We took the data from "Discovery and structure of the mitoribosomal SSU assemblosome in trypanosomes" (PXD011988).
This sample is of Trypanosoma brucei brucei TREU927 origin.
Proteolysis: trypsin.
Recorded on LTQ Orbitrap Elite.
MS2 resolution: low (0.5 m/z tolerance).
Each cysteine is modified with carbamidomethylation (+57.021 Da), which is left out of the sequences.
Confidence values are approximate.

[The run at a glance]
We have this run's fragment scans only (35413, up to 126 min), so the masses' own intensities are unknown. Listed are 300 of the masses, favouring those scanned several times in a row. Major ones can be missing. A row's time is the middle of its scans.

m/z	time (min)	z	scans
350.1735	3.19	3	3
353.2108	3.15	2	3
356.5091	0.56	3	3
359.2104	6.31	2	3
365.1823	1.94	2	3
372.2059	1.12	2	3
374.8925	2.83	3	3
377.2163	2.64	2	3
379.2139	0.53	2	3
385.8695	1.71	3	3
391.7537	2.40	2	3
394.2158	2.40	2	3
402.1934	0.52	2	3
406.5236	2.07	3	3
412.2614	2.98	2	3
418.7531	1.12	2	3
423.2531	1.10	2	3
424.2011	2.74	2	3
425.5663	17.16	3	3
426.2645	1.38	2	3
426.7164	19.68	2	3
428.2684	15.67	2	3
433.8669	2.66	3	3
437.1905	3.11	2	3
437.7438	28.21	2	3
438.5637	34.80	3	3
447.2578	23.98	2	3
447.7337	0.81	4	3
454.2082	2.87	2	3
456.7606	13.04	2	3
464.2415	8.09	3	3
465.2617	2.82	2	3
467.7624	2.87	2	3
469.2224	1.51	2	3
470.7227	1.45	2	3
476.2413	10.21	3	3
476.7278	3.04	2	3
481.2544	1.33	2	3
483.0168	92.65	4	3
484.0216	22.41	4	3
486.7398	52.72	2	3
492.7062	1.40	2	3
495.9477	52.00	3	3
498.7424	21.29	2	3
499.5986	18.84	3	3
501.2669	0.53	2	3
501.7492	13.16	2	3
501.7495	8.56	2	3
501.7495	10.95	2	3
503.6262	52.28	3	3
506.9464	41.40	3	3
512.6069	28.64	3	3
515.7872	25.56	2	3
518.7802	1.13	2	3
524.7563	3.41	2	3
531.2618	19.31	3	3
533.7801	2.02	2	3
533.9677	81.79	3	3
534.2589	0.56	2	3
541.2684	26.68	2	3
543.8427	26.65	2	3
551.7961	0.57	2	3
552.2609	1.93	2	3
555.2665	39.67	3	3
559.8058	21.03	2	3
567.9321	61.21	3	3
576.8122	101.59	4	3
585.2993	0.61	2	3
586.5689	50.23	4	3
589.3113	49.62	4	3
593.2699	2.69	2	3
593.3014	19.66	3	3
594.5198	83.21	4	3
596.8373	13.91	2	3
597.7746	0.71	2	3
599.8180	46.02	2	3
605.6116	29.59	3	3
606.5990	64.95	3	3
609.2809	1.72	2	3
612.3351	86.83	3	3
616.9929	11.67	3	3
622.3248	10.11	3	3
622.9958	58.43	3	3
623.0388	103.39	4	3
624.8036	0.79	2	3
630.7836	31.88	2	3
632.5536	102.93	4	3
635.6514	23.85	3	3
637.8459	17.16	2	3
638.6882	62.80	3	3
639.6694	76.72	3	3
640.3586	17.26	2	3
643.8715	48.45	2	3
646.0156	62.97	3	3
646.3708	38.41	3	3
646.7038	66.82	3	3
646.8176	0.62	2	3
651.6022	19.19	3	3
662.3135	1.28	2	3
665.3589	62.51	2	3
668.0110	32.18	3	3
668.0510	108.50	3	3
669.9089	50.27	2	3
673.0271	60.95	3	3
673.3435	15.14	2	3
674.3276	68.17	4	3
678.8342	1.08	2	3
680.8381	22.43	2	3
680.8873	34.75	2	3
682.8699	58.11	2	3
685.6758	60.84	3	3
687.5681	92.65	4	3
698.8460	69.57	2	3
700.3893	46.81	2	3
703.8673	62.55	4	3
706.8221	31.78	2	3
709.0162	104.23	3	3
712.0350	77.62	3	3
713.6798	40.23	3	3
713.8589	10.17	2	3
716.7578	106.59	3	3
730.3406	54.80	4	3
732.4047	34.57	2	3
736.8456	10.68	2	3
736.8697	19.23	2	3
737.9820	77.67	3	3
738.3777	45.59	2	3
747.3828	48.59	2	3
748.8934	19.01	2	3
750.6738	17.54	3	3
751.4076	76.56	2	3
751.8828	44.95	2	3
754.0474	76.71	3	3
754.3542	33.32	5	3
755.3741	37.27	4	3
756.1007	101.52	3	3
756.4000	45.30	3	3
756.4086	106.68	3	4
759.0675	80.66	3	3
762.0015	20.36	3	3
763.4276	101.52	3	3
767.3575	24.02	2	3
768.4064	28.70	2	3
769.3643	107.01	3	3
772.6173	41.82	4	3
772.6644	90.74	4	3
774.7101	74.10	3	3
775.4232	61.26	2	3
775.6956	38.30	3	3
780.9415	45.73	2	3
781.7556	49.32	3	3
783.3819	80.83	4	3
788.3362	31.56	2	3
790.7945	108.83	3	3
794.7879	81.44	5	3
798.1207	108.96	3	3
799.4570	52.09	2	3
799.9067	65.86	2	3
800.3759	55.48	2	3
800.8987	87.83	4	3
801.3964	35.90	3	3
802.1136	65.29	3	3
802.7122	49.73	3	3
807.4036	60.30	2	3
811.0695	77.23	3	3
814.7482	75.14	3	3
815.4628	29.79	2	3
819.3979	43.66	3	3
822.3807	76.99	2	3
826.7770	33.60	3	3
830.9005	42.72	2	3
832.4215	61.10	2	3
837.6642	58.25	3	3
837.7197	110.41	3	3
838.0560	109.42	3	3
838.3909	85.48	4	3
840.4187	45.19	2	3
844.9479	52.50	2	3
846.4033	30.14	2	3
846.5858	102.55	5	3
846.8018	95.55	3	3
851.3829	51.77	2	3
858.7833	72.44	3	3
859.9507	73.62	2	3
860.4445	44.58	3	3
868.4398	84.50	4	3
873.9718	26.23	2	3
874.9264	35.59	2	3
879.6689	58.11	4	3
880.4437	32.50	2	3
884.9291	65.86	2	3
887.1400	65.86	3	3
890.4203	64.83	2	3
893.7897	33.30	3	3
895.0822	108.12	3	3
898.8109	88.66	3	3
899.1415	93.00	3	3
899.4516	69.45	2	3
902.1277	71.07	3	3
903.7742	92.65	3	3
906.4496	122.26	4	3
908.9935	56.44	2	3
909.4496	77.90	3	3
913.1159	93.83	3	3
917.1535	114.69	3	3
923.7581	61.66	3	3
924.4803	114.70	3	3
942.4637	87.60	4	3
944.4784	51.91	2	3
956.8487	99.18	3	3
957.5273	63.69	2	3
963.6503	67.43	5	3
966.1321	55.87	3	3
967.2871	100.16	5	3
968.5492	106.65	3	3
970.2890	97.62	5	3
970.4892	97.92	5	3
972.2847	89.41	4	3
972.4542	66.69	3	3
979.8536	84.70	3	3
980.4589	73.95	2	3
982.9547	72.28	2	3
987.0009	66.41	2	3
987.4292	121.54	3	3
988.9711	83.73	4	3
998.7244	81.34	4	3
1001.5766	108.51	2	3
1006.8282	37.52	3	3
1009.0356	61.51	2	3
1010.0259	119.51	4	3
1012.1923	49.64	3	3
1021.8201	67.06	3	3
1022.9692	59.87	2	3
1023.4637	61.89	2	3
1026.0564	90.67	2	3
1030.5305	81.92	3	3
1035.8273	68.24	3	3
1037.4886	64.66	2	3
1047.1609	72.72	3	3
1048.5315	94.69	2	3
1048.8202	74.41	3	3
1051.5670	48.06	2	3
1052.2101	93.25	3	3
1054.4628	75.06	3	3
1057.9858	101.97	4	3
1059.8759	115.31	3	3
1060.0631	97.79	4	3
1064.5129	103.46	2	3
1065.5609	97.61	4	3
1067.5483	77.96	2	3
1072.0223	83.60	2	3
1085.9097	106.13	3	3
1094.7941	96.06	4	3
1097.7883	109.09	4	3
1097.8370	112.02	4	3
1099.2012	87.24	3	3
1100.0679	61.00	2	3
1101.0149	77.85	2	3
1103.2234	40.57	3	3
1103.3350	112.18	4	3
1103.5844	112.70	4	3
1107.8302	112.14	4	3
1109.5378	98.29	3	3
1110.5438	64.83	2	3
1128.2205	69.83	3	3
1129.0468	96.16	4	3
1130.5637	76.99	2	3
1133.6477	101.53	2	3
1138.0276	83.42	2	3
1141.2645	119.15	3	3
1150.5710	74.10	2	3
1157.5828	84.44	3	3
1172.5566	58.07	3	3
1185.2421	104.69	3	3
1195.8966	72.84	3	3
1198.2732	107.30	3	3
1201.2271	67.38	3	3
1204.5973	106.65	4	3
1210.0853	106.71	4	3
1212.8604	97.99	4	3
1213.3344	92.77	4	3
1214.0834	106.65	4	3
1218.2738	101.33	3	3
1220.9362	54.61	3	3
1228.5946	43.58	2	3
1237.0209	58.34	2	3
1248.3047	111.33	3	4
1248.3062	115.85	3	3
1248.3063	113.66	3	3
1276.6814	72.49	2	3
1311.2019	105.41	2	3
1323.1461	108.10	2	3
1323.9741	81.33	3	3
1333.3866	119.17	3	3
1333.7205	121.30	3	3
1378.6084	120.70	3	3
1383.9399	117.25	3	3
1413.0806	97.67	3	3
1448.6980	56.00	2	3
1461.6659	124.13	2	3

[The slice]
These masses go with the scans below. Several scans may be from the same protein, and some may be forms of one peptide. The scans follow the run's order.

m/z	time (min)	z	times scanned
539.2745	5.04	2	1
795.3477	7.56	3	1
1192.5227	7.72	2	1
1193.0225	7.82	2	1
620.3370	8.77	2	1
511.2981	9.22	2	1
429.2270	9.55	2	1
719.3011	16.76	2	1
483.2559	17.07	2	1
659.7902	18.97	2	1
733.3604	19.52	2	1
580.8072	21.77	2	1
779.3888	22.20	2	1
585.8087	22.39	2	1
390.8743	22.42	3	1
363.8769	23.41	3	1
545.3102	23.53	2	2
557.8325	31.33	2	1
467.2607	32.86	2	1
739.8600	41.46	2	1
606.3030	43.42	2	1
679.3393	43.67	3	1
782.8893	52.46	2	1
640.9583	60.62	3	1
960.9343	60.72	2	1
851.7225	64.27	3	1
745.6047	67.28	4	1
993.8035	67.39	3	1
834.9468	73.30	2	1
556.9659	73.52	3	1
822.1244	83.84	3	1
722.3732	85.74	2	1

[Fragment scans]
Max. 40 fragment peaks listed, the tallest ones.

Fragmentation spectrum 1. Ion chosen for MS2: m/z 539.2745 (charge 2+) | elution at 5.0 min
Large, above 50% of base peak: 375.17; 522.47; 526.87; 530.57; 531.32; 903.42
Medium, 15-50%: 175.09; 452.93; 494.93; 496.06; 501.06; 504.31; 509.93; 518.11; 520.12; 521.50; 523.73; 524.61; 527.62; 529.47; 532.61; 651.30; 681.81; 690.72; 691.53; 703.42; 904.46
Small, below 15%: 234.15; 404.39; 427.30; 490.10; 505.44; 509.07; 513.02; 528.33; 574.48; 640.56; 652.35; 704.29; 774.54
Putative peptide: GVNRFEAER (95%)
Source protein: RNA helicase (Tb04.2H8.840, Q583X9)
Peak labels:
m/z 175.09: y1
m/z 375.17: y3
m/z 404.39: y6^2+
m/z 427.30: b4
m/z 504.31: y4
m/z 530.57: precursor-H2O^2+
m/z 651.30: y5
m/z 652.35: y5 13C
m/z 703.42: b6
m/z 704.29: b6 13C
m/z 903.42: b8
m/z 904.46: b8 13C

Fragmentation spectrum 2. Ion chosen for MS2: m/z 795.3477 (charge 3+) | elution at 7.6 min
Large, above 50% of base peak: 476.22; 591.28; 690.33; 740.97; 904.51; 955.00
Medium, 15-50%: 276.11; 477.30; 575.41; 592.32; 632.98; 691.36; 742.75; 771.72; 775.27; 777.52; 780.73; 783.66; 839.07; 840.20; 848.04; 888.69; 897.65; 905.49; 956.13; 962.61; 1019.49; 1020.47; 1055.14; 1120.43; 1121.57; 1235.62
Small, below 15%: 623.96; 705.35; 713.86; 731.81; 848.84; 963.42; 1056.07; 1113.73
Putative peptide: ASSSKDENKSDDTDDVVDAETR (99%)
Source protein: RNA helicase (Tb04.2H8.840, Q583X9)
Peak labels:
m/z 276.11: y2
m/z 476.22: y4
m/z 477.30: y4 13C
m/z 575.41: b11^2+
m/z 591.28: y5
m/z 592.32: y5 13C
m/z 623.96: b12-H2O^2+
m/z 632.98: b12^2+
m/z 690.33: y6
m/z 691.36: y6 13C
m/z 705.35: b7
m/z 713.86: y19^3+
m/z 731.81: b14-H2O^2+
m/z 740.97: b14^2+
m/z 742.75: y20^3+
m/z 771.72: y21^3+
m/z 783.66: y14^2+
m/z 839.07: b16-H2O^2+
m/z 848.04: b16^2+
m/z 897.65: b17^2+
m/z 904.51: y8
m/z 905.49: y8 13C
m/z 955.00: b18^2+
m/z 962.61: y17^2+
m/z 1019.49: y9
m/z 1020.47: y9 13C
m/z 1055.14: b20^2+
m/z 1113.73: y20^2+
m/z 1120.43: y10
m/z 1121.57: y10 13C
m/z 1235.62: y11

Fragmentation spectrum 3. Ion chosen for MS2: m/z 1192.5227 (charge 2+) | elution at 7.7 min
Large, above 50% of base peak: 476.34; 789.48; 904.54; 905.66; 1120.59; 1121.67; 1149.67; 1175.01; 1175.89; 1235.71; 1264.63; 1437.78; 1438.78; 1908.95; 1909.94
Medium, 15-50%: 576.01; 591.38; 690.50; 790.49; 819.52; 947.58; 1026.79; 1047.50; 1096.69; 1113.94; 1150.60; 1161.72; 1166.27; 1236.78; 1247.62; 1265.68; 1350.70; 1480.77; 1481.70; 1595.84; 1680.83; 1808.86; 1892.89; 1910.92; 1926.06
Same neutral mass as scan 2, in a different charge state and at about the same time. Recurring here: scan 2's y4, y5, y6, y8, y10, y11 and y20^2+.
Putative peptide: ASSSKDENKSDDTDDVVDAETR (99%)
Source protein: RNA helicase (Tb04.2H8.840, Q583X9)
Peak labels:
m/z 476.34: y4
m/z 591.38: y5
m/z 690.50: y6
m/z 789.48: y7
m/z 790.49: y7 13C
m/z 819.52: b8
m/z 904.54: y8
m/z 947.58: b9
m/z 1026.79: y18^2+
m/z 1096.69: b21-H2O^2+
m/z 1113.94: y20^2+
m/z 1120.59: y10
m/z 1121.67: y10 13C
m/z 1149.67: b11
m/z 1150.60: b11 13C
m/z 1235.71: y11
m/z 1236.78: y11 13C
m/z 1247.62: b12-NH3
m/z 1264.63: b12
m/z 1265.68: b12 13C
m/z 1350.70: y12
m/z 1437.78: y13
m/z 1438.78: y13 13C
m/z 1480.77: b14
m/z 1595.84: b15
m/z 1808.86: y16
m/z 1908.95: b18
m/z 1909.94: b18 13C

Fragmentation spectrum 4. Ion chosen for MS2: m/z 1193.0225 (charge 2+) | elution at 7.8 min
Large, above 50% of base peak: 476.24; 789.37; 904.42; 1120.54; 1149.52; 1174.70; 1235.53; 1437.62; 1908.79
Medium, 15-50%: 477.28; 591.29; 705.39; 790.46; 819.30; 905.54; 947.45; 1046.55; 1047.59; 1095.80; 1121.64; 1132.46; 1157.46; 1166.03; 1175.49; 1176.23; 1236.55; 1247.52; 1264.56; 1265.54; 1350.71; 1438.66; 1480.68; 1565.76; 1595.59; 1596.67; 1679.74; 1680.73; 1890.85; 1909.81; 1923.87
Putative peptide: ASSSKDENKSDDTDDVVDAETR selected as M+1 (99%)
Source protein: RNA helicase (Tb04.2H8.840, Q583X9)
Peak labels:
m/z 476.24: y4
m/z 477.28: y4 13C
m/z 591.29: y5
m/z 705.39: b7
m/z 789.37: y7
m/z 790.46: y7 13C
m/z 819.30: b8
m/z 904.42: y8
m/z 905.54: y8 13C
m/z 947.45: b9
m/z 1120.54: y10
m/z 1121.64: y10 13C
m/z 1132.46: b11-NH3
m/z 1149.52: b11
m/z 1157.46: y21^2+
m/z 1235.53: y11
m/z 1236.55: y11 13C
m/z 1247.52: b12-NH3
m/z 1264.56: b12
m/z 1265.54: b12 13C
m/z 1350.71: y12
m/z 1437.62: y13
m/z 1438.66: y13 13C
m/z 1480.68: b14
m/z 1565.76: y14
m/z 1595.59: b15
m/z 1596.67: b15 13C
m/z 1679.74: y15
m/z 1680.73: y15 13C
m/z 1890.85: b18-H2O
m/z 1908.79: b18
m/z 1909.81: b18 13C
m/z 1923.87: y17

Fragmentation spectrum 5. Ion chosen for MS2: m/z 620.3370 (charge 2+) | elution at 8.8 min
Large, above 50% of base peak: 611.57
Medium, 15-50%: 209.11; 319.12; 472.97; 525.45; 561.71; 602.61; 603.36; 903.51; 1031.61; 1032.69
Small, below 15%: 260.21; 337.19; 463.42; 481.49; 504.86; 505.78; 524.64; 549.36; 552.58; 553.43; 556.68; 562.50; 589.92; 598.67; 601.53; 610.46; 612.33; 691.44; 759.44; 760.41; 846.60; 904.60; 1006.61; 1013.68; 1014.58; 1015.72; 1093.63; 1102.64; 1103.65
Putative peptide: HAQGSPLSTTLK (99%)
Source protein: RNA helicase (Tb04.2H8.840, Q583X9)
Peak labels:
m/z 209.11: b2
m/z 260.21: y2
m/z 319.12: b3-H2O
m/z 337.19: b3
m/z 463.42: b5-H2O
m/z 549.36: y5
m/z 611.57: precursor-H2O^2+
m/z 691.44: b7
m/z 759.44: y7
m/z 846.60: y8
m/z 903.51: y9
m/z 904.60: y9 13C
m/z 1013.68: y10-H2O
m/z 1014.58: y10-NH3
m/z 1015.72: y10-NH3 13C
m/z 1031.61: y10
m/z 1032.69: y10 13C
m/z 1093.63: b11
m/z 1102.64: y11
m/z 1103.65: y11 13C

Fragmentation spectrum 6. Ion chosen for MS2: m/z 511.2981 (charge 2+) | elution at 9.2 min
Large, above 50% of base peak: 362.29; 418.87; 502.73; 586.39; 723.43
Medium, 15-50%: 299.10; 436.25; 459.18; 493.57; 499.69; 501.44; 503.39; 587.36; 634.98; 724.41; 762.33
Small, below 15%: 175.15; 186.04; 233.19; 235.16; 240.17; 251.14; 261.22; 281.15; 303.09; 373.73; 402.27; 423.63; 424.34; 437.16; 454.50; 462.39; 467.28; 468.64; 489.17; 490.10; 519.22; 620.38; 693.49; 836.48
Putative peptide: NAIHALVQR (99%)
Source protein: RNA helicase (Tb04.2H8.840, Q583X9)
Peak labels:
m/z 175.15: y1
m/z 186.04: b2
m/z 281.15: b3-H2O
m/z 299.10: b3
m/z 303.09: y2
m/z 362.29: y6^2+
m/z 402.27: y3
m/z 418.87: y7^2+
m/z 424.34: b8^2+
m/z 436.25: b4
m/z 454.50: y8^2+
m/z 489.17: b5-H2O
m/z 502.73: precursor-H2O^2+
m/z 586.39: y5
m/z 587.36: y5 13C
m/z 620.38: b6
m/z 723.43: y6
m/z 724.41: y6 13C
m/z 836.48: y7

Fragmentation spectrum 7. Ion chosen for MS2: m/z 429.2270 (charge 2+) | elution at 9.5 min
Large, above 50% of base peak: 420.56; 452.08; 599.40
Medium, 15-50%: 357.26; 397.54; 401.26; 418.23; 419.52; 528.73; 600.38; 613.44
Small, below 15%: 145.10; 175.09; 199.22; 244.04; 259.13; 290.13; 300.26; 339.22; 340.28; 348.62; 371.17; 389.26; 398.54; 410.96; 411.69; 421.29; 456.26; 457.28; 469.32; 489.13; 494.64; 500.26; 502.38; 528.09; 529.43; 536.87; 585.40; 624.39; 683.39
Putative peptide: SGNPLVDR (99%)
Source protein: RNA helicase (Tb04.2H8.840, Q583X9)
Peak labels:
m/z 145.10: b2
m/z 175.09: y1
m/z 259.13: b3
m/z 290.13: y2
m/z 300.26: y5^2+
m/z 339.22: b4-NH3
m/z 357.26: y6^2+
m/z 371.17: y3-H2O
m/z 389.26: y3
m/z 420.56: precursor-H2O^2+
m/z 469.32: b5
m/z 502.38: y4
m/z 599.40: y5
m/z 600.38: y5 13C
m/z 683.39: b7

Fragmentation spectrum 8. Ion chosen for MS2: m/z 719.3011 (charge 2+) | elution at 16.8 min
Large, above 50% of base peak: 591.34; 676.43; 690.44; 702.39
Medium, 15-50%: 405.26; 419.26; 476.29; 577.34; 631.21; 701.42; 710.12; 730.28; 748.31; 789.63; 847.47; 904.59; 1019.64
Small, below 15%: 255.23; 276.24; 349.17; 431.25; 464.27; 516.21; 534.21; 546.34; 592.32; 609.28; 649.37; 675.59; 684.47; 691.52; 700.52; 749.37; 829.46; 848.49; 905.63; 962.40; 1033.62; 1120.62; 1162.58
Compared with scan 2, the neutral mass is about 946.43 Da lighter. Recurring here: scan 2's y2, y4, y5, y6, y8, y9 and y10.
Putative peptide: SDDTDDVVDAETR (99%)
Source protein: RNA helicase (Tb04.2H8.840, Q583X9)
Peak labels:
m/z 276.24: y2
m/z 405.26: y3
m/z 419.26: b4
m/z 476.29: y4
m/z 516.21: b5-H2O
m/z 534.21: b5
m/z 591.34: y5
m/z 592.32: y5 13C
m/z 609.28: y11-H2O^2+
m/z 631.21: b6-H2O
m/z 649.37: b6
m/z 690.44: y6
m/z 691.52: y6 13C
m/z 730.28: b7-H2O
m/z 748.31: b7
m/z 749.37: b7 13C
m/z 789.63: y7
m/z 829.46: b8-H2O
m/z 847.47: b8
m/z 848.49: b8 13C
m/z 904.59: y8
m/z 905.63: y8 13C
m/z 962.40: b9
m/z 1019.64: y9
m/z 1033.62: b10
m/z 1120.62: y10
m/z 1162.58: b11

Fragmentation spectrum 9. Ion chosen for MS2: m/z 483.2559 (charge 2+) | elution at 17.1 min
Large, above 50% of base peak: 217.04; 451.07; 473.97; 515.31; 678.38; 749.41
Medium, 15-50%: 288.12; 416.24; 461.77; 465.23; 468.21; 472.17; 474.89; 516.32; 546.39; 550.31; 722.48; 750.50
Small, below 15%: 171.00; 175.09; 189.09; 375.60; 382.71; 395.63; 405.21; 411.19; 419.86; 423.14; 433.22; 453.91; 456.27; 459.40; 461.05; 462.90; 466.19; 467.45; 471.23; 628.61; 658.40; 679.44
Putative peptide: TDAYVQLR (99%)
Source protein: RNA helicase (Tb04.2H8.840, Q583X9)
Peak labels:
m/z 175.09: y1
m/z 189.09: a2
m/z 217.04: b2
m/z 288.12: b3 or y2
m/z 416.24: y3
m/z 423.14: a4
m/z 433.22: b4-H2O or y7^2+
m/z 451.07: b4
m/z 473.97: precursor-H2O^2+
m/z 515.31: y4
m/z 516.32: y4 13C
m/z 550.31: b5
m/z 678.38: y5
m/z 679.44: y5 13C
m/z 749.41: y6
m/z 750.50: y6 13C

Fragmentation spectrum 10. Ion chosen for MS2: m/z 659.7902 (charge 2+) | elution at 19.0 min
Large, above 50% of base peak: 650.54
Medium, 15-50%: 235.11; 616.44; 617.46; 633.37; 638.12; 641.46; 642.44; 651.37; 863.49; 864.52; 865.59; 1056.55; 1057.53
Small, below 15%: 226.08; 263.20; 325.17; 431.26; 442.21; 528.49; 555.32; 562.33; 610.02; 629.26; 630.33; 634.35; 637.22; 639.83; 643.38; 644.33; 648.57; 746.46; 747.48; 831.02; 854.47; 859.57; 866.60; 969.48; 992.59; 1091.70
Putative peptide: YVSDCENYIR (90%)
Source protein: RNA helicase (Tb04.2H8.840, Q583X9)
Peak labels:
m/z 235.11: a2
m/z 263.20: b2
m/z 650.54: precursor-H2O^2+
m/z 854.47: y6
m/z 969.48: y7
m/z 1056.55: y8
m/z 1057.53: y8 13C

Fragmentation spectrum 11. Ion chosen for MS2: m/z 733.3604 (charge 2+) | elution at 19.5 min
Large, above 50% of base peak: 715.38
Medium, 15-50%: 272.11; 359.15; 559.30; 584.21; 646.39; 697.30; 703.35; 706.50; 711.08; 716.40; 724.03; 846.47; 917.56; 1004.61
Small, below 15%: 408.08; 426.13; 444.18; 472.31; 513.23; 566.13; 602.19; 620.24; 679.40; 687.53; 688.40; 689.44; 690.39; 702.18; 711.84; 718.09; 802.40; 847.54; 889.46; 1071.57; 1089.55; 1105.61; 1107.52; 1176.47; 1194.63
Putative peptide: EGSSTSAISSSLSPR (99%)
Source protein: RNA helicase (Tb04.2H8.840, Q583X9)
Peak labels:
m/z 272.11: y2
m/z 359.15: y3
m/z 444.18: b5-H2O
m/z 472.31: y4
m/z 559.30: y5
m/z 602.19: b7-H2O
m/z 620.24: b7
m/z 646.39: y6
m/z 715.38: b8-H2O
m/z 802.40: b9-H2O
m/z 846.47: y8
m/z 847.54: y8 13C
m/z 889.46: b10-H2O
m/z 917.56: y9
m/z 1004.61: y10
m/z 1089.55: b12-H2O
m/z 1105.61: y11
m/z 1107.52: b12
m/z 1176.47: b13-H2O
m/z 1194.63: b13

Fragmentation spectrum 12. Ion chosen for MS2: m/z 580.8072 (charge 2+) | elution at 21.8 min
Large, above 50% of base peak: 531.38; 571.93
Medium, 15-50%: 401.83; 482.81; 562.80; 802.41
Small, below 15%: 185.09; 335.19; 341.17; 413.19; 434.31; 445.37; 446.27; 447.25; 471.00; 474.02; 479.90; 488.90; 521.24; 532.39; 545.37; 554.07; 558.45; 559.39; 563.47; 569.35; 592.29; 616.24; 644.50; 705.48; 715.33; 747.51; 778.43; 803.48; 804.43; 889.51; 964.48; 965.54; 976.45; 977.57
Putative peptide: LASSPLASVCR (99%)
Source protein: RNA helicase (Tb04.2H8.840, Q583X9)
Peak labels:
m/z 185.09: b2
m/z 335.19: y2
m/z 341.17: b4-H2O
m/z 401.83: y7^2+
m/z 434.31: y3
m/z 445.37: y8^2+
m/z 488.90: y9^2+
m/z 521.24: y4
m/z 569.35: b6
m/z 571.93: precursor-H2O^2+
m/z 592.29: y5
m/z 705.48: y6
m/z 802.41: y7
m/z 803.48: y7 13C
m/z 889.51: y8
m/z 976.45: y9
m/z 977.57: y9 13C

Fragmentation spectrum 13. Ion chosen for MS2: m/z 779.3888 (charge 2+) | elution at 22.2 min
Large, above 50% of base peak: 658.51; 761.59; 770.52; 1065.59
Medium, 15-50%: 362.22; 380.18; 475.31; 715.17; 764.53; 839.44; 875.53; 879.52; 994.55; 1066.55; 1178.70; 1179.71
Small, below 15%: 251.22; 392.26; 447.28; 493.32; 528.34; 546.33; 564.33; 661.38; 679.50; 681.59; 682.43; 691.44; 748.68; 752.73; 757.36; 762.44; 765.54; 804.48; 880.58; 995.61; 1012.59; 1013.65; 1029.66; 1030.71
Putative peptide: ELHLADDGTTLTGSK (99%)
Source protein: RNA helicase (Tb04.2H8.840, Q583X9)
Peak labels:
m/z 362.22: b3-H2O
m/z 380.18: b3
m/z 392.26: y4
m/z 475.31: b4-H2O
m/z 493.32: b4
m/z 546.33: b5-H2O
m/z 564.33: b5
m/z 658.51: y13^2+
m/z 661.38: b6-H2O
m/z 679.50: b6
m/z 715.17: y14^2+
m/z 764.53: y8
m/z 765.54: y8 13C
m/z 770.52: precursor-H2O^2+
m/z 879.52: y9
m/z 880.58: y9 13C
m/z 994.55: y10
m/z 995.61: y10 13C
m/z 1065.59: y11
m/z 1066.55: y11 13C
m/z 1178.70: y12
m/z 1179.71: y12 13C

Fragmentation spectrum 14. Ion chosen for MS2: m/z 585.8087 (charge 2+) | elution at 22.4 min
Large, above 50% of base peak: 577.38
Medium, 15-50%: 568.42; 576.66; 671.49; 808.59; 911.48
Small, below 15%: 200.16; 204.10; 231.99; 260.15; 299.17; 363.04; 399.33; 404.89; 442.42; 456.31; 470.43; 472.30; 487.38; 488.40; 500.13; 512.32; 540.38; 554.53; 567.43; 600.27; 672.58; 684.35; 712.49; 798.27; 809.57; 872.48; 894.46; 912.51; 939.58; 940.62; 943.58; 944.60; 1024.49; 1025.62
Putative peptide: CAMHALNILK (99%)
Source protein: RNA helicase (Tb04.2H8.840, Q583X9)
Peak labels:
m/z 204.10: a2
m/z 231.99: b2
m/z 260.15: y2
m/z 363.04: b3
m/z 404.89: y7^2+
m/z 456.31: b8^2+
m/z 470.43: y8^2+
m/z 472.30: a4
m/z 487.38: y4
m/z 500.13: b4
m/z 576.66: precursor-H2O^2+
m/z 671.49: y6
m/z 672.58: y6 13C
m/z 684.35: b6
m/z 798.27: b7
m/z 808.59: y7
m/z 809.57: y7 13C
m/z 894.46: b8-NH3
m/z 911.48: b8
m/z 912.51: b8 13C
m/z 939.58: y8
m/z 940.62: y8 13C
m/z 1024.49: b9
m/z 1025.62: b9 13C

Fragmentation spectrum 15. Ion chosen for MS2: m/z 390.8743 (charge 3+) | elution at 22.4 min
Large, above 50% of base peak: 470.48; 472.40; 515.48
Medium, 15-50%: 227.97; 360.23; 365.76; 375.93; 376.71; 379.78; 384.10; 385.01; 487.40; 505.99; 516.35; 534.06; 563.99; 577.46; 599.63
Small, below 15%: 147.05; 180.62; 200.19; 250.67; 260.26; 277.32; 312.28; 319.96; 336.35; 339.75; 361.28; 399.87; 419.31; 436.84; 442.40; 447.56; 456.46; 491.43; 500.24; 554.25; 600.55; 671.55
The same neutral mass as scan 14, at another charge and at about the same time. Recurring here: that scan's b4, b8^2+, y2, y4, y6 and y8^2+.
Putative peptide: CAMHALNILK (99%)
Source protein: RNA helicase (Tb04.2H8.840, Q583X9)
Peak labels:
m/z 147.05: y1
m/z 250.67: b4^2+
m/z 260.26: y2
m/z 277.32: b5-H2O^2+
m/z 336.35: y6^2+
m/z 399.87: b7^2+
m/z 456.46: b8^2+
m/z 470.48: y8^2+
m/z 487.40: y4
m/z 500.24: b4
m/z 505.99: y9^2+
m/z 671.55: y6

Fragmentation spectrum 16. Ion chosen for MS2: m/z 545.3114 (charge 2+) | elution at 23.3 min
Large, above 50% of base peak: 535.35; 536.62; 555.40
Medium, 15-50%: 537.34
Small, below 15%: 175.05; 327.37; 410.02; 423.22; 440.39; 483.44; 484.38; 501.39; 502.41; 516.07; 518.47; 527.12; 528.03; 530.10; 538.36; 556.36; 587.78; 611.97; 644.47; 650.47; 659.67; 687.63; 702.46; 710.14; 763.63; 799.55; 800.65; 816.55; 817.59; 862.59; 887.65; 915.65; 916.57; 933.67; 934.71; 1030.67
Putative peptide: RAVLDFNVR (99%)
Source protein: RNA helicase (Tb04.2H8.840, Q583X9)
Peak labels:
m/z 327.37: b3
m/z 440.39: b4
m/z 535.35: y4
m/z 536.62: precursor-H2O^2+
m/z 555.40: b5
m/z 556.36: b5 13C
m/z 650.47: y5
m/z 702.46: b6
m/z 763.63: y6
m/z 799.55: b7-NH3
m/z 816.55: b7
m/z 817.59: b7 13C
m/z 862.59: y7
m/z 887.65: a8
m/z 933.67: y8
m/z 934.71: y8 13C

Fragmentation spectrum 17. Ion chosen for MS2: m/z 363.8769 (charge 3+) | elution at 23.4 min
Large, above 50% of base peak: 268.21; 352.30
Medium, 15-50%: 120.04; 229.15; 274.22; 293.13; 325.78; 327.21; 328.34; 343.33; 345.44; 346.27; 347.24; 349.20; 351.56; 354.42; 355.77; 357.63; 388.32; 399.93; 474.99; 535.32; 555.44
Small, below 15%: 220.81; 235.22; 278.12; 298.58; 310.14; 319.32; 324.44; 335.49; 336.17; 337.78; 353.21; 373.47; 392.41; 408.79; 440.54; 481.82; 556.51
The same neutral mass as scan 16, at another charge and at about the same time. Shared peaks include that scan's b3, b5 and y4.
Putative peptide: RAVLDFNVR (99%)
Source protein: RNA helicase (Tb04.2H8.840, Q583X9)
Peak labels:
m/z 120.04: imm. F
m/z 220.81: b4^2+
m/z 268.21: y4^2+
m/z 274.22: y2
m/z 278.12: b5^2+
m/z 325.78: y5^2+
m/z 327.21: b3
m/z 351.56: b6^2+
m/z 388.32: y3
m/z 399.93: b7-H2O^2+
m/z 408.79: b7^2+
m/z 535.32: y4
m/z 555.44: b5
m/z 556.51: b5 13C

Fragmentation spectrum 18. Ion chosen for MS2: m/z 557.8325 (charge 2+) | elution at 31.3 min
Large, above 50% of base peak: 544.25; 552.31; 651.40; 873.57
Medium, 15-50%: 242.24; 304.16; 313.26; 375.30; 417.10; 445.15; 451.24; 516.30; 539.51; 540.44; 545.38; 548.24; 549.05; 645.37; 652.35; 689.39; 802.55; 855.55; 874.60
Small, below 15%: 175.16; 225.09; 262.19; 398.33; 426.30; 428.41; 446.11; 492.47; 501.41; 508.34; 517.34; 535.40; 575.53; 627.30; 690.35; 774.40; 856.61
Putative peptide: LQAINSIISR (99%)
Source protein: RNA helicase (Tb04.2H8.840, Q583X9)
Peak labels:
m/z 175.16: y1
m/z 225.09: b2-NH3
m/z 242.24: b2
m/z 262.19: y2
m/z 313.26: b3
m/z 375.30: y3
m/z 398.33: a4
m/z 426.30: b4
m/z 428.41: y8-H2O^2+
m/z 492.47: y9-H2O^2+
m/z 501.41: y9^2+
m/z 540.44: b5
m/z 549.05: precursor-H2O^2+
m/z 575.53: y5
m/z 627.30: b6
m/z 689.39: y6
m/z 690.35: y6 13C
m/z 802.55: y7
m/z 855.55: y8-H2O
m/z 856.61: y8-H2O 13C
m/z 873.57: y8
m/z 874.60: y8 13C

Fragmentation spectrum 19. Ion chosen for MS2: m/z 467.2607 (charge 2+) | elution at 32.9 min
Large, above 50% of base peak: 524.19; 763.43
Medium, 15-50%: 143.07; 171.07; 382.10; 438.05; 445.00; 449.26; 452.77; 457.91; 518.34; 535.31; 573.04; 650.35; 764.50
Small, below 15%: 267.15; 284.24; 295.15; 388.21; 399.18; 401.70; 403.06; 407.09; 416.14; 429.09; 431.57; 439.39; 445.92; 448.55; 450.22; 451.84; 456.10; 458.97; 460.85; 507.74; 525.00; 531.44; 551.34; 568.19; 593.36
Compared with scan 16, this peptide measures about 156.10 Da lighter. The peaks in common include that scan's y4, y5 and y6. Moved by the same mass: that scan's b3 to 171.07 (b2 here), b4 to 284.24 (b3 here), b5 to 399.18 (b4 here).
Putative peptide: AVLDFNVR (90%)
Source protein: RNA helicase (Tb04.2H8.840, Q583X9)
Peak labels:
m/z 143.07: a2
m/z 171.07: b2
m/z 284.24: b3
m/z 382.10: y6^2+
m/z 388.21: y3
m/z 399.18: b4
m/z 457.91: precursor-H2O^2+
m/z 518.34: a5 or y4-NH3
m/z 535.31: y4
m/z 650.35: y5
m/z 763.43: y6
m/z 764.50: y6 13C

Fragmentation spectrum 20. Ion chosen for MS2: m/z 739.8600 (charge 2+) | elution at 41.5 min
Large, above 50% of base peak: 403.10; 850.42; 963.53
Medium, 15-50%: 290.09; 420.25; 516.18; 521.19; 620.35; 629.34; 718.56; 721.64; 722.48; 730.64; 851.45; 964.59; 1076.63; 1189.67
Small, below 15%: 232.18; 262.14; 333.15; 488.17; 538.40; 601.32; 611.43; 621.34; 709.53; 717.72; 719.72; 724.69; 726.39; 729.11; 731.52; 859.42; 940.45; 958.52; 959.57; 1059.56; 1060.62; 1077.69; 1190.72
Putative peptide: CELLLDDVTSTGR (99%)
Source protein: RNA helicase (Tb04.2H8.840, Q583X9)
Peak labels:
m/z 232.18: y2
m/z 262.14: a2
m/z 290.09: b2
m/z 333.15: y3
m/z 403.10: b3
m/z 420.25: y4
m/z 488.17: a4
m/z 516.18: b4
m/z 521.19: y5
m/z 601.32: a5
m/z 611.43: b5-H2O
m/z 620.35: y6
m/z 621.34: y6 13C
m/z 629.34: b5
m/z 726.39: b6-H2O
m/z 730.64: precursor-H2O^2+
m/z 850.42: y8
m/z 851.45: y8 13C
m/z 859.42: b7
m/z 940.45: b8-H2O
m/z 958.52: b8
m/z 959.57: b8 13C
m/z 963.53: y9
m/z 964.59: y9 13C
m/z 1059.56: b9
m/z 1060.62: b9 13C
m/z 1076.63: y10
m/z 1077.69: y10 13C
m/z 1189.67: y11
m/z 1190.72: y11 13C

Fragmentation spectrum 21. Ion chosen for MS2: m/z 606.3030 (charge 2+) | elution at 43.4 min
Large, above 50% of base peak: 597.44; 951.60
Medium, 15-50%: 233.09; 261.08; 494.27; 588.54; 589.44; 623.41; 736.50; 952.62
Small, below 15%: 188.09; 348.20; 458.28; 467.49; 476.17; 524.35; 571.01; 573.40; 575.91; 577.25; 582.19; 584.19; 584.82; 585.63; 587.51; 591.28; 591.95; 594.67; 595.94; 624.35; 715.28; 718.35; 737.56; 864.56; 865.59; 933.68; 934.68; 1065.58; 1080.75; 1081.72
Putative peptide: MESQLESFLK (99%)
Source protein: RNA helicase (Tb04.2H8.840, Q583X9)
Peak labels:
m/z 233.09: a2
m/z 261.08: b2
m/z 348.20: b3
m/z 458.28: b4-H2O
m/z 467.49: y8-H2O^2+
m/z 476.17: b4
m/z 494.27: y4
m/z 597.44: precursor-H2O^2+
m/z 623.41: y5
m/z 624.35: y5 13C
m/z 718.35: b6
m/z 736.50: y6
m/z 737.56: y6 13C
m/z 864.56: y7
m/z 865.59: y7 13C
m/z 933.68: y8-H2O
m/z 951.60: y8
m/z 952.62: y8 13C
m/z 1065.58: b9
m/z 1080.75: y9
m/z 1081.72: y9 13C

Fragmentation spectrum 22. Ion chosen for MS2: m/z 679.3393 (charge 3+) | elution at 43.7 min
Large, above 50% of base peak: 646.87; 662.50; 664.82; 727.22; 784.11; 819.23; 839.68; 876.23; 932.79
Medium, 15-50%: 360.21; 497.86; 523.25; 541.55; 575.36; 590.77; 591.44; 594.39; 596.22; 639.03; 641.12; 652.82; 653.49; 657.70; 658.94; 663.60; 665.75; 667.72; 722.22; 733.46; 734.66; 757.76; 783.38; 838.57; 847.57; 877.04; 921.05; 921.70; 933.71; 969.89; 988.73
Putative peptide: ATINALQ[Deamidated]EISRDEAYANR (90%)
Source protein: RNA helicase (Tb04.2H8.840, Q583X9)
Peak labels:
m/z 360.21: y3
m/z 497.86: y8^2+
m/z 523.25: y4
m/z 541.55: y9^2+
m/z 594.39: y5
m/z 653.49: y11-H2O^2+
m/z 657.70: b12^2+
m/z 662.50: y11^2+
m/z 722.22: b13^2+
m/z 727.22: y12^2+
m/z 757.76: b14^2+
m/z 783.38: y13^2+
m/z 819.23: y14^2+
m/z 838.57: y7
m/z 876.23: y15^2+
m/z 932.79: y16^2+

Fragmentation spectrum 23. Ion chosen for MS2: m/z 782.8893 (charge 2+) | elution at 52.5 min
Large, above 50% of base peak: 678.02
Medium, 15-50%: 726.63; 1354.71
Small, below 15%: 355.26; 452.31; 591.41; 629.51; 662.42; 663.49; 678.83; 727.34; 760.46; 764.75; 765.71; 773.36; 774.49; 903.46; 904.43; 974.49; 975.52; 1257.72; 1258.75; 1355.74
Putative peptide: LPPPWAPGMQWER (90%)
Source protein: RNA helicase (Tb04.2H8.840, Q583X9)
Peak labels:
m/z 452.31: y7^2+
m/z 591.41: b5
m/z 629.51: y10^2+
m/z 662.42: b6
m/z 663.49: b6 13C
m/z 678.02: y11^2+
m/z 726.63: y12^2+
m/z 903.46: y7
m/z 904.43: y7 13C
m/z 974.49: y8
m/z 975.52: y8 13C
m/z 1257.72: y10
m/z 1258.75: y10 13C
m/z 1354.71: y11
m/z 1355.74: y11 13C

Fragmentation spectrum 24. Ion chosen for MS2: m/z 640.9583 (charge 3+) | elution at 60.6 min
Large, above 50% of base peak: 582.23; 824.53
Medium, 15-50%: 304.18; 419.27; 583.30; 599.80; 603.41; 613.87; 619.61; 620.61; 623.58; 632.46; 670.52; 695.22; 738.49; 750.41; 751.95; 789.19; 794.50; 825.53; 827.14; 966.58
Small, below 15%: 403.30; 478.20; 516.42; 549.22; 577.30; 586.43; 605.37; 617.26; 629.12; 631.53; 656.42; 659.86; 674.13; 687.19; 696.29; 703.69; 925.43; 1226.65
Putative peptide: DAIEHALSEMELYDER (90%)
Source protein: RNA helicase (Tb04.2H8.840, Q583X9)
Peak labels:
m/z 304.18: y2
m/z 419.27: y3 or b8^2+
m/z 478.20: y7^2+
m/z 549.22: b10^2+
m/z 577.30: y9-H2O^2+
m/z 582.23: y4
m/z 583.30: y4 13C
m/z 586.43: y9^2+
m/z 613.87: b11^2+
m/z 670.52: b12^2+
m/z 695.22: y5
m/z 696.29: y5 13C
m/z 750.41: b7
m/z 751.95: b13^2+
m/z 824.53: y6
m/z 825.53: y6 13C
m/z 966.58: b9
m/z 1226.65: b11

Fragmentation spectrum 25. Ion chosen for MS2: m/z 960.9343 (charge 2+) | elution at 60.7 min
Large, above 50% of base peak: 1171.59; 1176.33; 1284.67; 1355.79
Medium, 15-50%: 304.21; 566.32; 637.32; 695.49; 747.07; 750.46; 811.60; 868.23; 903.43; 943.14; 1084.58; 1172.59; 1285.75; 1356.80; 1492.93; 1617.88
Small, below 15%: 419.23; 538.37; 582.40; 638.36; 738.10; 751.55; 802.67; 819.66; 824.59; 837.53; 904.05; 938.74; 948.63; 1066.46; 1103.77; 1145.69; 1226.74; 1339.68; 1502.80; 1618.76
The same neutral mass as scan 24, at another charge and at about the same time. Recurring here: that scan's b7, b11, y2, y4, y5 and y6.
Putative peptide: DAIEHALSEMELYDER (99%)
Source protein: RNA helicase (Tb04.2H8.840, Q583X9)
Peak labels:
m/z 304.21: y2
m/z 419.23: y3
m/z 538.37: a5
m/z 566.32: b5
m/z 582.40: y4
m/z 637.32: b6
m/z 638.36: b6 13C
m/z 695.49: y5
m/z 738.10: y12-H2O^2+
m/z 747.07: y12^2+
m/z 750.46: b7
m/z 751.55: b7 13C
m/z 802.67: y13-H2O^2+
m/z 811.60: y13^2+
m/z 819.66: b8-H2O
m/z 824.59: y6
m/z 837.53: b8
m/z 868.23: y14^2+
m/z 903.43: y15^2+
m/z 948.63: b9-H2O
m/z 1066.46: y8-H2O
m/z 1084.58: y8
m/z 1171.59: y9
m/z 1172.59: y9 13C
m/z 1226.74: b11
m/z 1284.67: y10
m/z 1285.75: y10 13C
m/z 1339.68: b12
m/z 1355.79: y11
m/z 1356.80: y11 13C
m/z 1492.93: y12
m/z 1502.80: b13
m/z 1617.88: b14
m/z 1618.76: b14 13C

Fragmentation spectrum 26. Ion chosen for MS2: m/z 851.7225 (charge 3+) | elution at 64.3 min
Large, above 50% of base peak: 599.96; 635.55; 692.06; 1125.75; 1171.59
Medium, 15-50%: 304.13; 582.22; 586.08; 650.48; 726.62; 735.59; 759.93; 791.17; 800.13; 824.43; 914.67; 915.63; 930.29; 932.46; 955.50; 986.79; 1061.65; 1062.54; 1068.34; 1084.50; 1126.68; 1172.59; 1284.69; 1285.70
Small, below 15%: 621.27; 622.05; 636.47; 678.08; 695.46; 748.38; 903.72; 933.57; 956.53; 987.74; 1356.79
Compared with scan 25, the neutral mass is about 632.29 Da heavier. Recurring here: scan 25's y2, y4, y5, y6, y8, y9, y10 and y15^2+.
Putative peptide: FEAERDAIEHALSEMELYDER (99%)
Source protein: RNA helicase (Tb04.2H8.840, Q583X9)
Peak labels:
m/z 304.13: y2
m/z 582.22: y4
m/z 599.96: b10^2+
m/z 635.55: b11^2+
m/z 692.06: b12^2+
m/z 695.46: y5
m/z 726.62: b13-H2O^2+
m/z 735.59: b13^2+
m/z 748.38: b6
m/z 759.93: y19^3+
m/z 791.17: b14-H2O^2+
m/z 800.13: b14^2+
m/z 824.43: y6
m/z 903.72: y15^2+
m/z 930.29: b16^2+
m/z 932.46: b8
m/z 933.57: b8 13C
m/z 955.50: y7
m/z 956.53: y7 13C
m/z 986.79: b17^2+
m/z 1061.65: b9
m/z 1062.54: b9 13C
m/z 1068.34: b18^2+
m/z 1084.50: y8
m/z 1125.75: b19^2+
m/z 1171.59: y9
m/z 1172.59: y9 13C
m/z 1284.69: y10
m/z 1285.70: y10 13C

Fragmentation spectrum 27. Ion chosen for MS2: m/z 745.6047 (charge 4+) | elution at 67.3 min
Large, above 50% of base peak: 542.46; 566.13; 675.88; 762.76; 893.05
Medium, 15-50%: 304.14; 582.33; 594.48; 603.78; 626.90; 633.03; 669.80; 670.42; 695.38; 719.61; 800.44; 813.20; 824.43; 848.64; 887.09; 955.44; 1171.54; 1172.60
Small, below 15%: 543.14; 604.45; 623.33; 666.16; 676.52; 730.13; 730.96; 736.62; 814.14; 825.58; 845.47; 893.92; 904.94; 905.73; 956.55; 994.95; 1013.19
Against scan 26, this peptide measures about 426.24 Da heavier. Recurring here: that scan's y2, y4, y5, y6, y7 and y9. Moved by the same mass, divided by the ion's charge: that scan's b10^2+ to 813.20 (b14^2+ here), b11^2+ to 848.64 (b15^2+ here), b12^2+ to 904.94 (b16^2+ here), b14^2+ to 1013.19 (b18^2+ here).
Putative peptide: GVNRFEAERDAIEHALSEMELYDER (90%)
Source protein: RNA helicase (Tb04.2H8.840, Q583X9)
Peak labels:
m/z 304.14: y2
m/z 542.46: b14^3+
m/z 566.13: b15^3+
m/z 582.33: y4
m/z 603.78: b16^3+
m/z 623.33: b11^2+
m/z 633.03: b17^3+
m/z 675.88: b18^3+
m/z 695.38: y5
m/z 719.61: b19^3+
m/z 762.76: b20^3+
m/z 800.44: b21^3+
m/z 813.20: b14^2+
m/z 824.43: y6
m/z 825.58: y6 13C
m/z 848.64: b15^2+
m/z 893.05: b23^3+
m/z 904.94: b16^2+
m/z 955.44: y7
m/z 956.55: y7 13C
m/z 1013.19: b18^2+
m/z 1171.54: y9
m/z 1172.60: y9 13C

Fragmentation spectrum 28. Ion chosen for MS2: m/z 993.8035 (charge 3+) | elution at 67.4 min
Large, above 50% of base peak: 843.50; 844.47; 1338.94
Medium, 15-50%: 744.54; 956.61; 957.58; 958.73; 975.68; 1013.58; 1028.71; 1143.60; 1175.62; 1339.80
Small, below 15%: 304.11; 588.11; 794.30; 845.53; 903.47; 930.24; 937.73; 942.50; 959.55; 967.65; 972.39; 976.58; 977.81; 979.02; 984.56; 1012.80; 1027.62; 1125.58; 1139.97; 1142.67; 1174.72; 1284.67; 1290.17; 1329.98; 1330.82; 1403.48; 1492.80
Against scan 26, the neutral mass is about 426.24 Da heavier. Shared peaks include that scan's y2 and y10. Moved by the same mass, divided by the ion's charge: scan 26's b6 to 1174.72 (b10 here), b14^2+ to 1012.80 (b18^2+ here), b19^2+ to 1338.94 (b23^2+ here).
Putative peptide: GVNRFEAERDAIEHALSEMELYDER (90%)
Source protein: RNA helicase (Tb04.2H8.840, Q583X9)
Peak labels:
m/z 304.11: y2
m/z 588.11: b10^2+
m/z 744.54: b13^2+
m/z 903.47: b8 or y15^2+
m/z 1012.80: b18^2+
m/z 1174.72: b10
m/z 1284.67: y10
m/z 1338.94: b23^2+
m/z 1403.48: b24^2+ or y23-H2O^2+
m/z 1492.80: y12

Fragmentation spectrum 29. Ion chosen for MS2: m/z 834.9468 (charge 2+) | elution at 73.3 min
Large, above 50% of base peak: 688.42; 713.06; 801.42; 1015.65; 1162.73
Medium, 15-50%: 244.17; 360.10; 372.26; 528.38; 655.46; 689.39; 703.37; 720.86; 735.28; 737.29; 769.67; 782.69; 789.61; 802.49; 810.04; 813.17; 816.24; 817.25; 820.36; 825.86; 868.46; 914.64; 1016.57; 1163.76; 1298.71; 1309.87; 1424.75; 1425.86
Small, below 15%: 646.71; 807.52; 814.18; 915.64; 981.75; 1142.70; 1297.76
Putative peptide: MLDFFTLLCGVKPK (99%)
Source protein: RNA helicase (Tb04.2H8.840, Q583X9)
Peak labels:
m/z 244.17: y2
m/z 360.10: b3
m/z 372.26: y3
m/z 528.38: y5
m/z 655.46: y11^2+
m/z 688.42: y6
m/z 689.39: y6 13C
m/z 713.06: y12^2+
m/z 737.29: b6-H2O
m/z 769.67: y13^2+
m/z 801.42: y7
m/z 802.49: y7 13C
m/z 825.86: precursor-H2O^2+
m/z 868.46: b7
m/z 914.64: y8
m/z 915.64: y8 13C
m/z 1015.65: y9
m/z 1016.57: y9 13C
m/z 1162.73: y10
m/z 1163.76: y10 13C
m/z 1297.76: b11
m/z 1309.87: y11
m/z 1424.75: y12
m/z 1425.86: y12 13C

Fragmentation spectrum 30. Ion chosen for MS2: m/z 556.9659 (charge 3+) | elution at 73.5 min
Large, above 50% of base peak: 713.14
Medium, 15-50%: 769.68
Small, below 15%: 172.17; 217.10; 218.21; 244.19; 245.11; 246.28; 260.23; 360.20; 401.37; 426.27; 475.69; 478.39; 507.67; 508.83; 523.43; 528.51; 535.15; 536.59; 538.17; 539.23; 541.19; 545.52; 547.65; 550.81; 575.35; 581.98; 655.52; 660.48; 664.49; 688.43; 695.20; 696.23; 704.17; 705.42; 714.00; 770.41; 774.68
Same neutral mass as scan 29, at another charge and at about the same time. Recurring here: scan 29's b3, y11^2+, y12^2+ and y13^2+.
Putative peptide: MLDFFTLLCGVKPK (99%)
Source protein: RNA helicase (Tb04.2H8.840, Q583X9)
Peak labels:
m/z 217.10: a2
m/z 245.11: b2
m/z 360.20: b3
m/z 581.98: y10^2+
m/z 655.52: y11^2+
m/z 713.14: y12^2+
m/z 769.68: y13^2+

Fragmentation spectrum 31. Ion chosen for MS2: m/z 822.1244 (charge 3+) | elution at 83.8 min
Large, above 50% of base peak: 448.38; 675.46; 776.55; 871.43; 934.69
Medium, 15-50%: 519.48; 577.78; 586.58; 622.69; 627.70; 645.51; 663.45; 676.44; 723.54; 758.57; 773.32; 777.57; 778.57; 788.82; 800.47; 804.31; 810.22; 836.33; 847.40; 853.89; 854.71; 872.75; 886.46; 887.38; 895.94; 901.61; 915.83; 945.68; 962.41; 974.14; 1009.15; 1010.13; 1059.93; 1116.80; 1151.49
Putative peptide: IFVATLLLDDTSQLSATGVATSLK (90%)
Source protein: RNA helicase (Tb04.2H8.840, Q583X9)
Peak labels:
m/z 448.38: y4
m/z 519.48: y5
m/z 645.51: b6 or b12^2+
m/z 675.46: y7
m/z 676.44: y7 13C
m/z 758.57: b7
m/z 776.55: y8
m/z 777.57: y8 13C
m/z 800.47: b15-H2O^2+
m/z 853.89: y17^2+
m/z 895.94: b17^2+
m/z 901.61: y18-H2O^2+
m/z 934.69: y10
m/z 1059.93: b21^2+

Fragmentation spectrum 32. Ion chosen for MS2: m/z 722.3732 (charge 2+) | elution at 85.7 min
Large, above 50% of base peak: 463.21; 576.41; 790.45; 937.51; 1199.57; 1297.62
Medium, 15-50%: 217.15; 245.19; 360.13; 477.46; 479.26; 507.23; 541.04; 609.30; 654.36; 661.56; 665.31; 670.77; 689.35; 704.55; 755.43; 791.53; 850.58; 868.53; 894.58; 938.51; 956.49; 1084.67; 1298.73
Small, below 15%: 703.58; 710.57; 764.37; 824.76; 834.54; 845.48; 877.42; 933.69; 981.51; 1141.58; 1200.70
Compared with scan 29, the neutral mass is about 225.15 Da lighter. Shared peaks include that scan's b3, b7 and b11. Shifted by that mass: scan 29's y6 to 463.21 (y4 here), y7 to 576.41 (y5 here), y8 to 689.35 (y6 here), y9 to 790.45 (y7 here), y10 to 937.51 (y8 here).
Putative peptide: MLDFFTLLCGVK (99%)
Source protein: RNA helicase (Tb04.2H8.840, Q583X9)
Peak labels:
m/z 217.15: a2
m/z 245.19: b2
m/z 360.13: b3
m/z 463.21: y4
m/z 479.26: a4
m/z 507.23: b4
m/z 576.41: y5
m/z 654.36: b5
m/z 689.35: y6
m/z 755.43: b6
m/z 790.45: y7
m/z 791.53: y7 13C
m/z 868.53: b7
m/z 937.51: y8
m/z 938.51: y8 13C
m/z 981.51: b8
m/z 1084.67: y9
m/z 1141.58: b9
m/z 1199.57: y10
m/z 1200.70: y10 13C
m/z 1297.62: b11
m/z 1298.73: b11 13C

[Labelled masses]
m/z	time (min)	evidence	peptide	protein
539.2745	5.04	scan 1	GVNRFEAER	Tb04.2H8.840
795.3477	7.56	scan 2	ASSSKDENKSDDTDDVVDAETR	Tb04.2H8.840
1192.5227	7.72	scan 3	ASSSKDENKSDDTDDVVDAETR	Tb04.2H8.840
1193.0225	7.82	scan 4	ASSSKDENKSDDTDDVVDAETR selected as M+1	Tb04.2H8.840
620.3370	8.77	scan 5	HAQGSPLSTTLK	Tb04.2H8.840
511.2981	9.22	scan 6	NAIHALVQR	Tb04.2H8.840
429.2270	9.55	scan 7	SGNPLVDR	Tb04.2H8.840
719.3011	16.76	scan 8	SDDTDDVVDAETR	Tb04.2H8.840
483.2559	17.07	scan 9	TDAYVQLR	Tb04.2H8.840
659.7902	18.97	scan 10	YVSDCENYIR	Tb04.2H8.840
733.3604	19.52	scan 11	EGSSTSAISSSLSPR	Tb04.2H8.840
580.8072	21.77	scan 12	LASSPLASVCR	Tb04.2H8.840
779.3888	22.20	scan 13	ELHLADDGTTLTGSK	Tb04.2H8.840
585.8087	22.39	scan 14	CAMHALNILK	Tb04.2H8.840
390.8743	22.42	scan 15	CAMHALNILK	Tb04.2H8.840
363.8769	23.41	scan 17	RAVLDFNVR	Tb04.2H8.840
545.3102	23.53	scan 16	RAVLDFNVR	Tb04.2H8.840
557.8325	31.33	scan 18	LQAINSIISR	Tb04.2H8.840
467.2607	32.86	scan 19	AVLDFNVR	Tb04.2H8.840
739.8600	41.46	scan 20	CELLLDDVTSTGR	Tb04.2H8.840
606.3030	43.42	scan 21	MESQLESFLK	Tb04.2H8.840
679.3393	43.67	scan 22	ATINALQ[Deamidated]EISRDEAYANR	Tb04.2H8.840
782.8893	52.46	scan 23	LPPPWAPGMQWER	Tb04.2H8.840
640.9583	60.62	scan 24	DAIEHALSEMELYDER	Tb04.2H8.840
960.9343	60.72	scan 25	DAIEHALSEMELYDER	Tb04.2H8.840
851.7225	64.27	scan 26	FEAERDAIEHALSEMELYDER	Tb04.2H8.840
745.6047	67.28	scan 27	GVNRFEAERDAIEHALSEMELYDER	Tb04.2H8.840
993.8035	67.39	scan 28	GVNRFEAERDAIEHALSEMELYDER	Tb04.2H8.840
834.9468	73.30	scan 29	MLDFFTLLCGVKPK	Tb04.2H8.840
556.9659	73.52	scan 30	MLDFFTLLCGVKPK	Tb04.2H8.840
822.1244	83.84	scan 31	IFVATLLLDDTSQLSATGVATSLK	Tb04.2H8.840
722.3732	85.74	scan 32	MLDFFTLLCGVK	Tb04.2H8.840

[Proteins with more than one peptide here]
- Scans 1, 2, 3, 4, 5, 6, 7, 8, 9, 10, 11, 12, 13, 14, 15, 16, 17, 18, 19, 20, 21, 22, 23, 24, 25, 26, 27, 28, 29, 30, 31 and 32: 25 peptides of RNA helicase (Tb04.2H8.840, Q583X9). These scans cover residues 82-91, 121-129, 194-228, 236-243, 247-254, 293-316, 322-331, 338-363, 367-380, 392-439, 459-467 and 471-525 of its 1440 residues.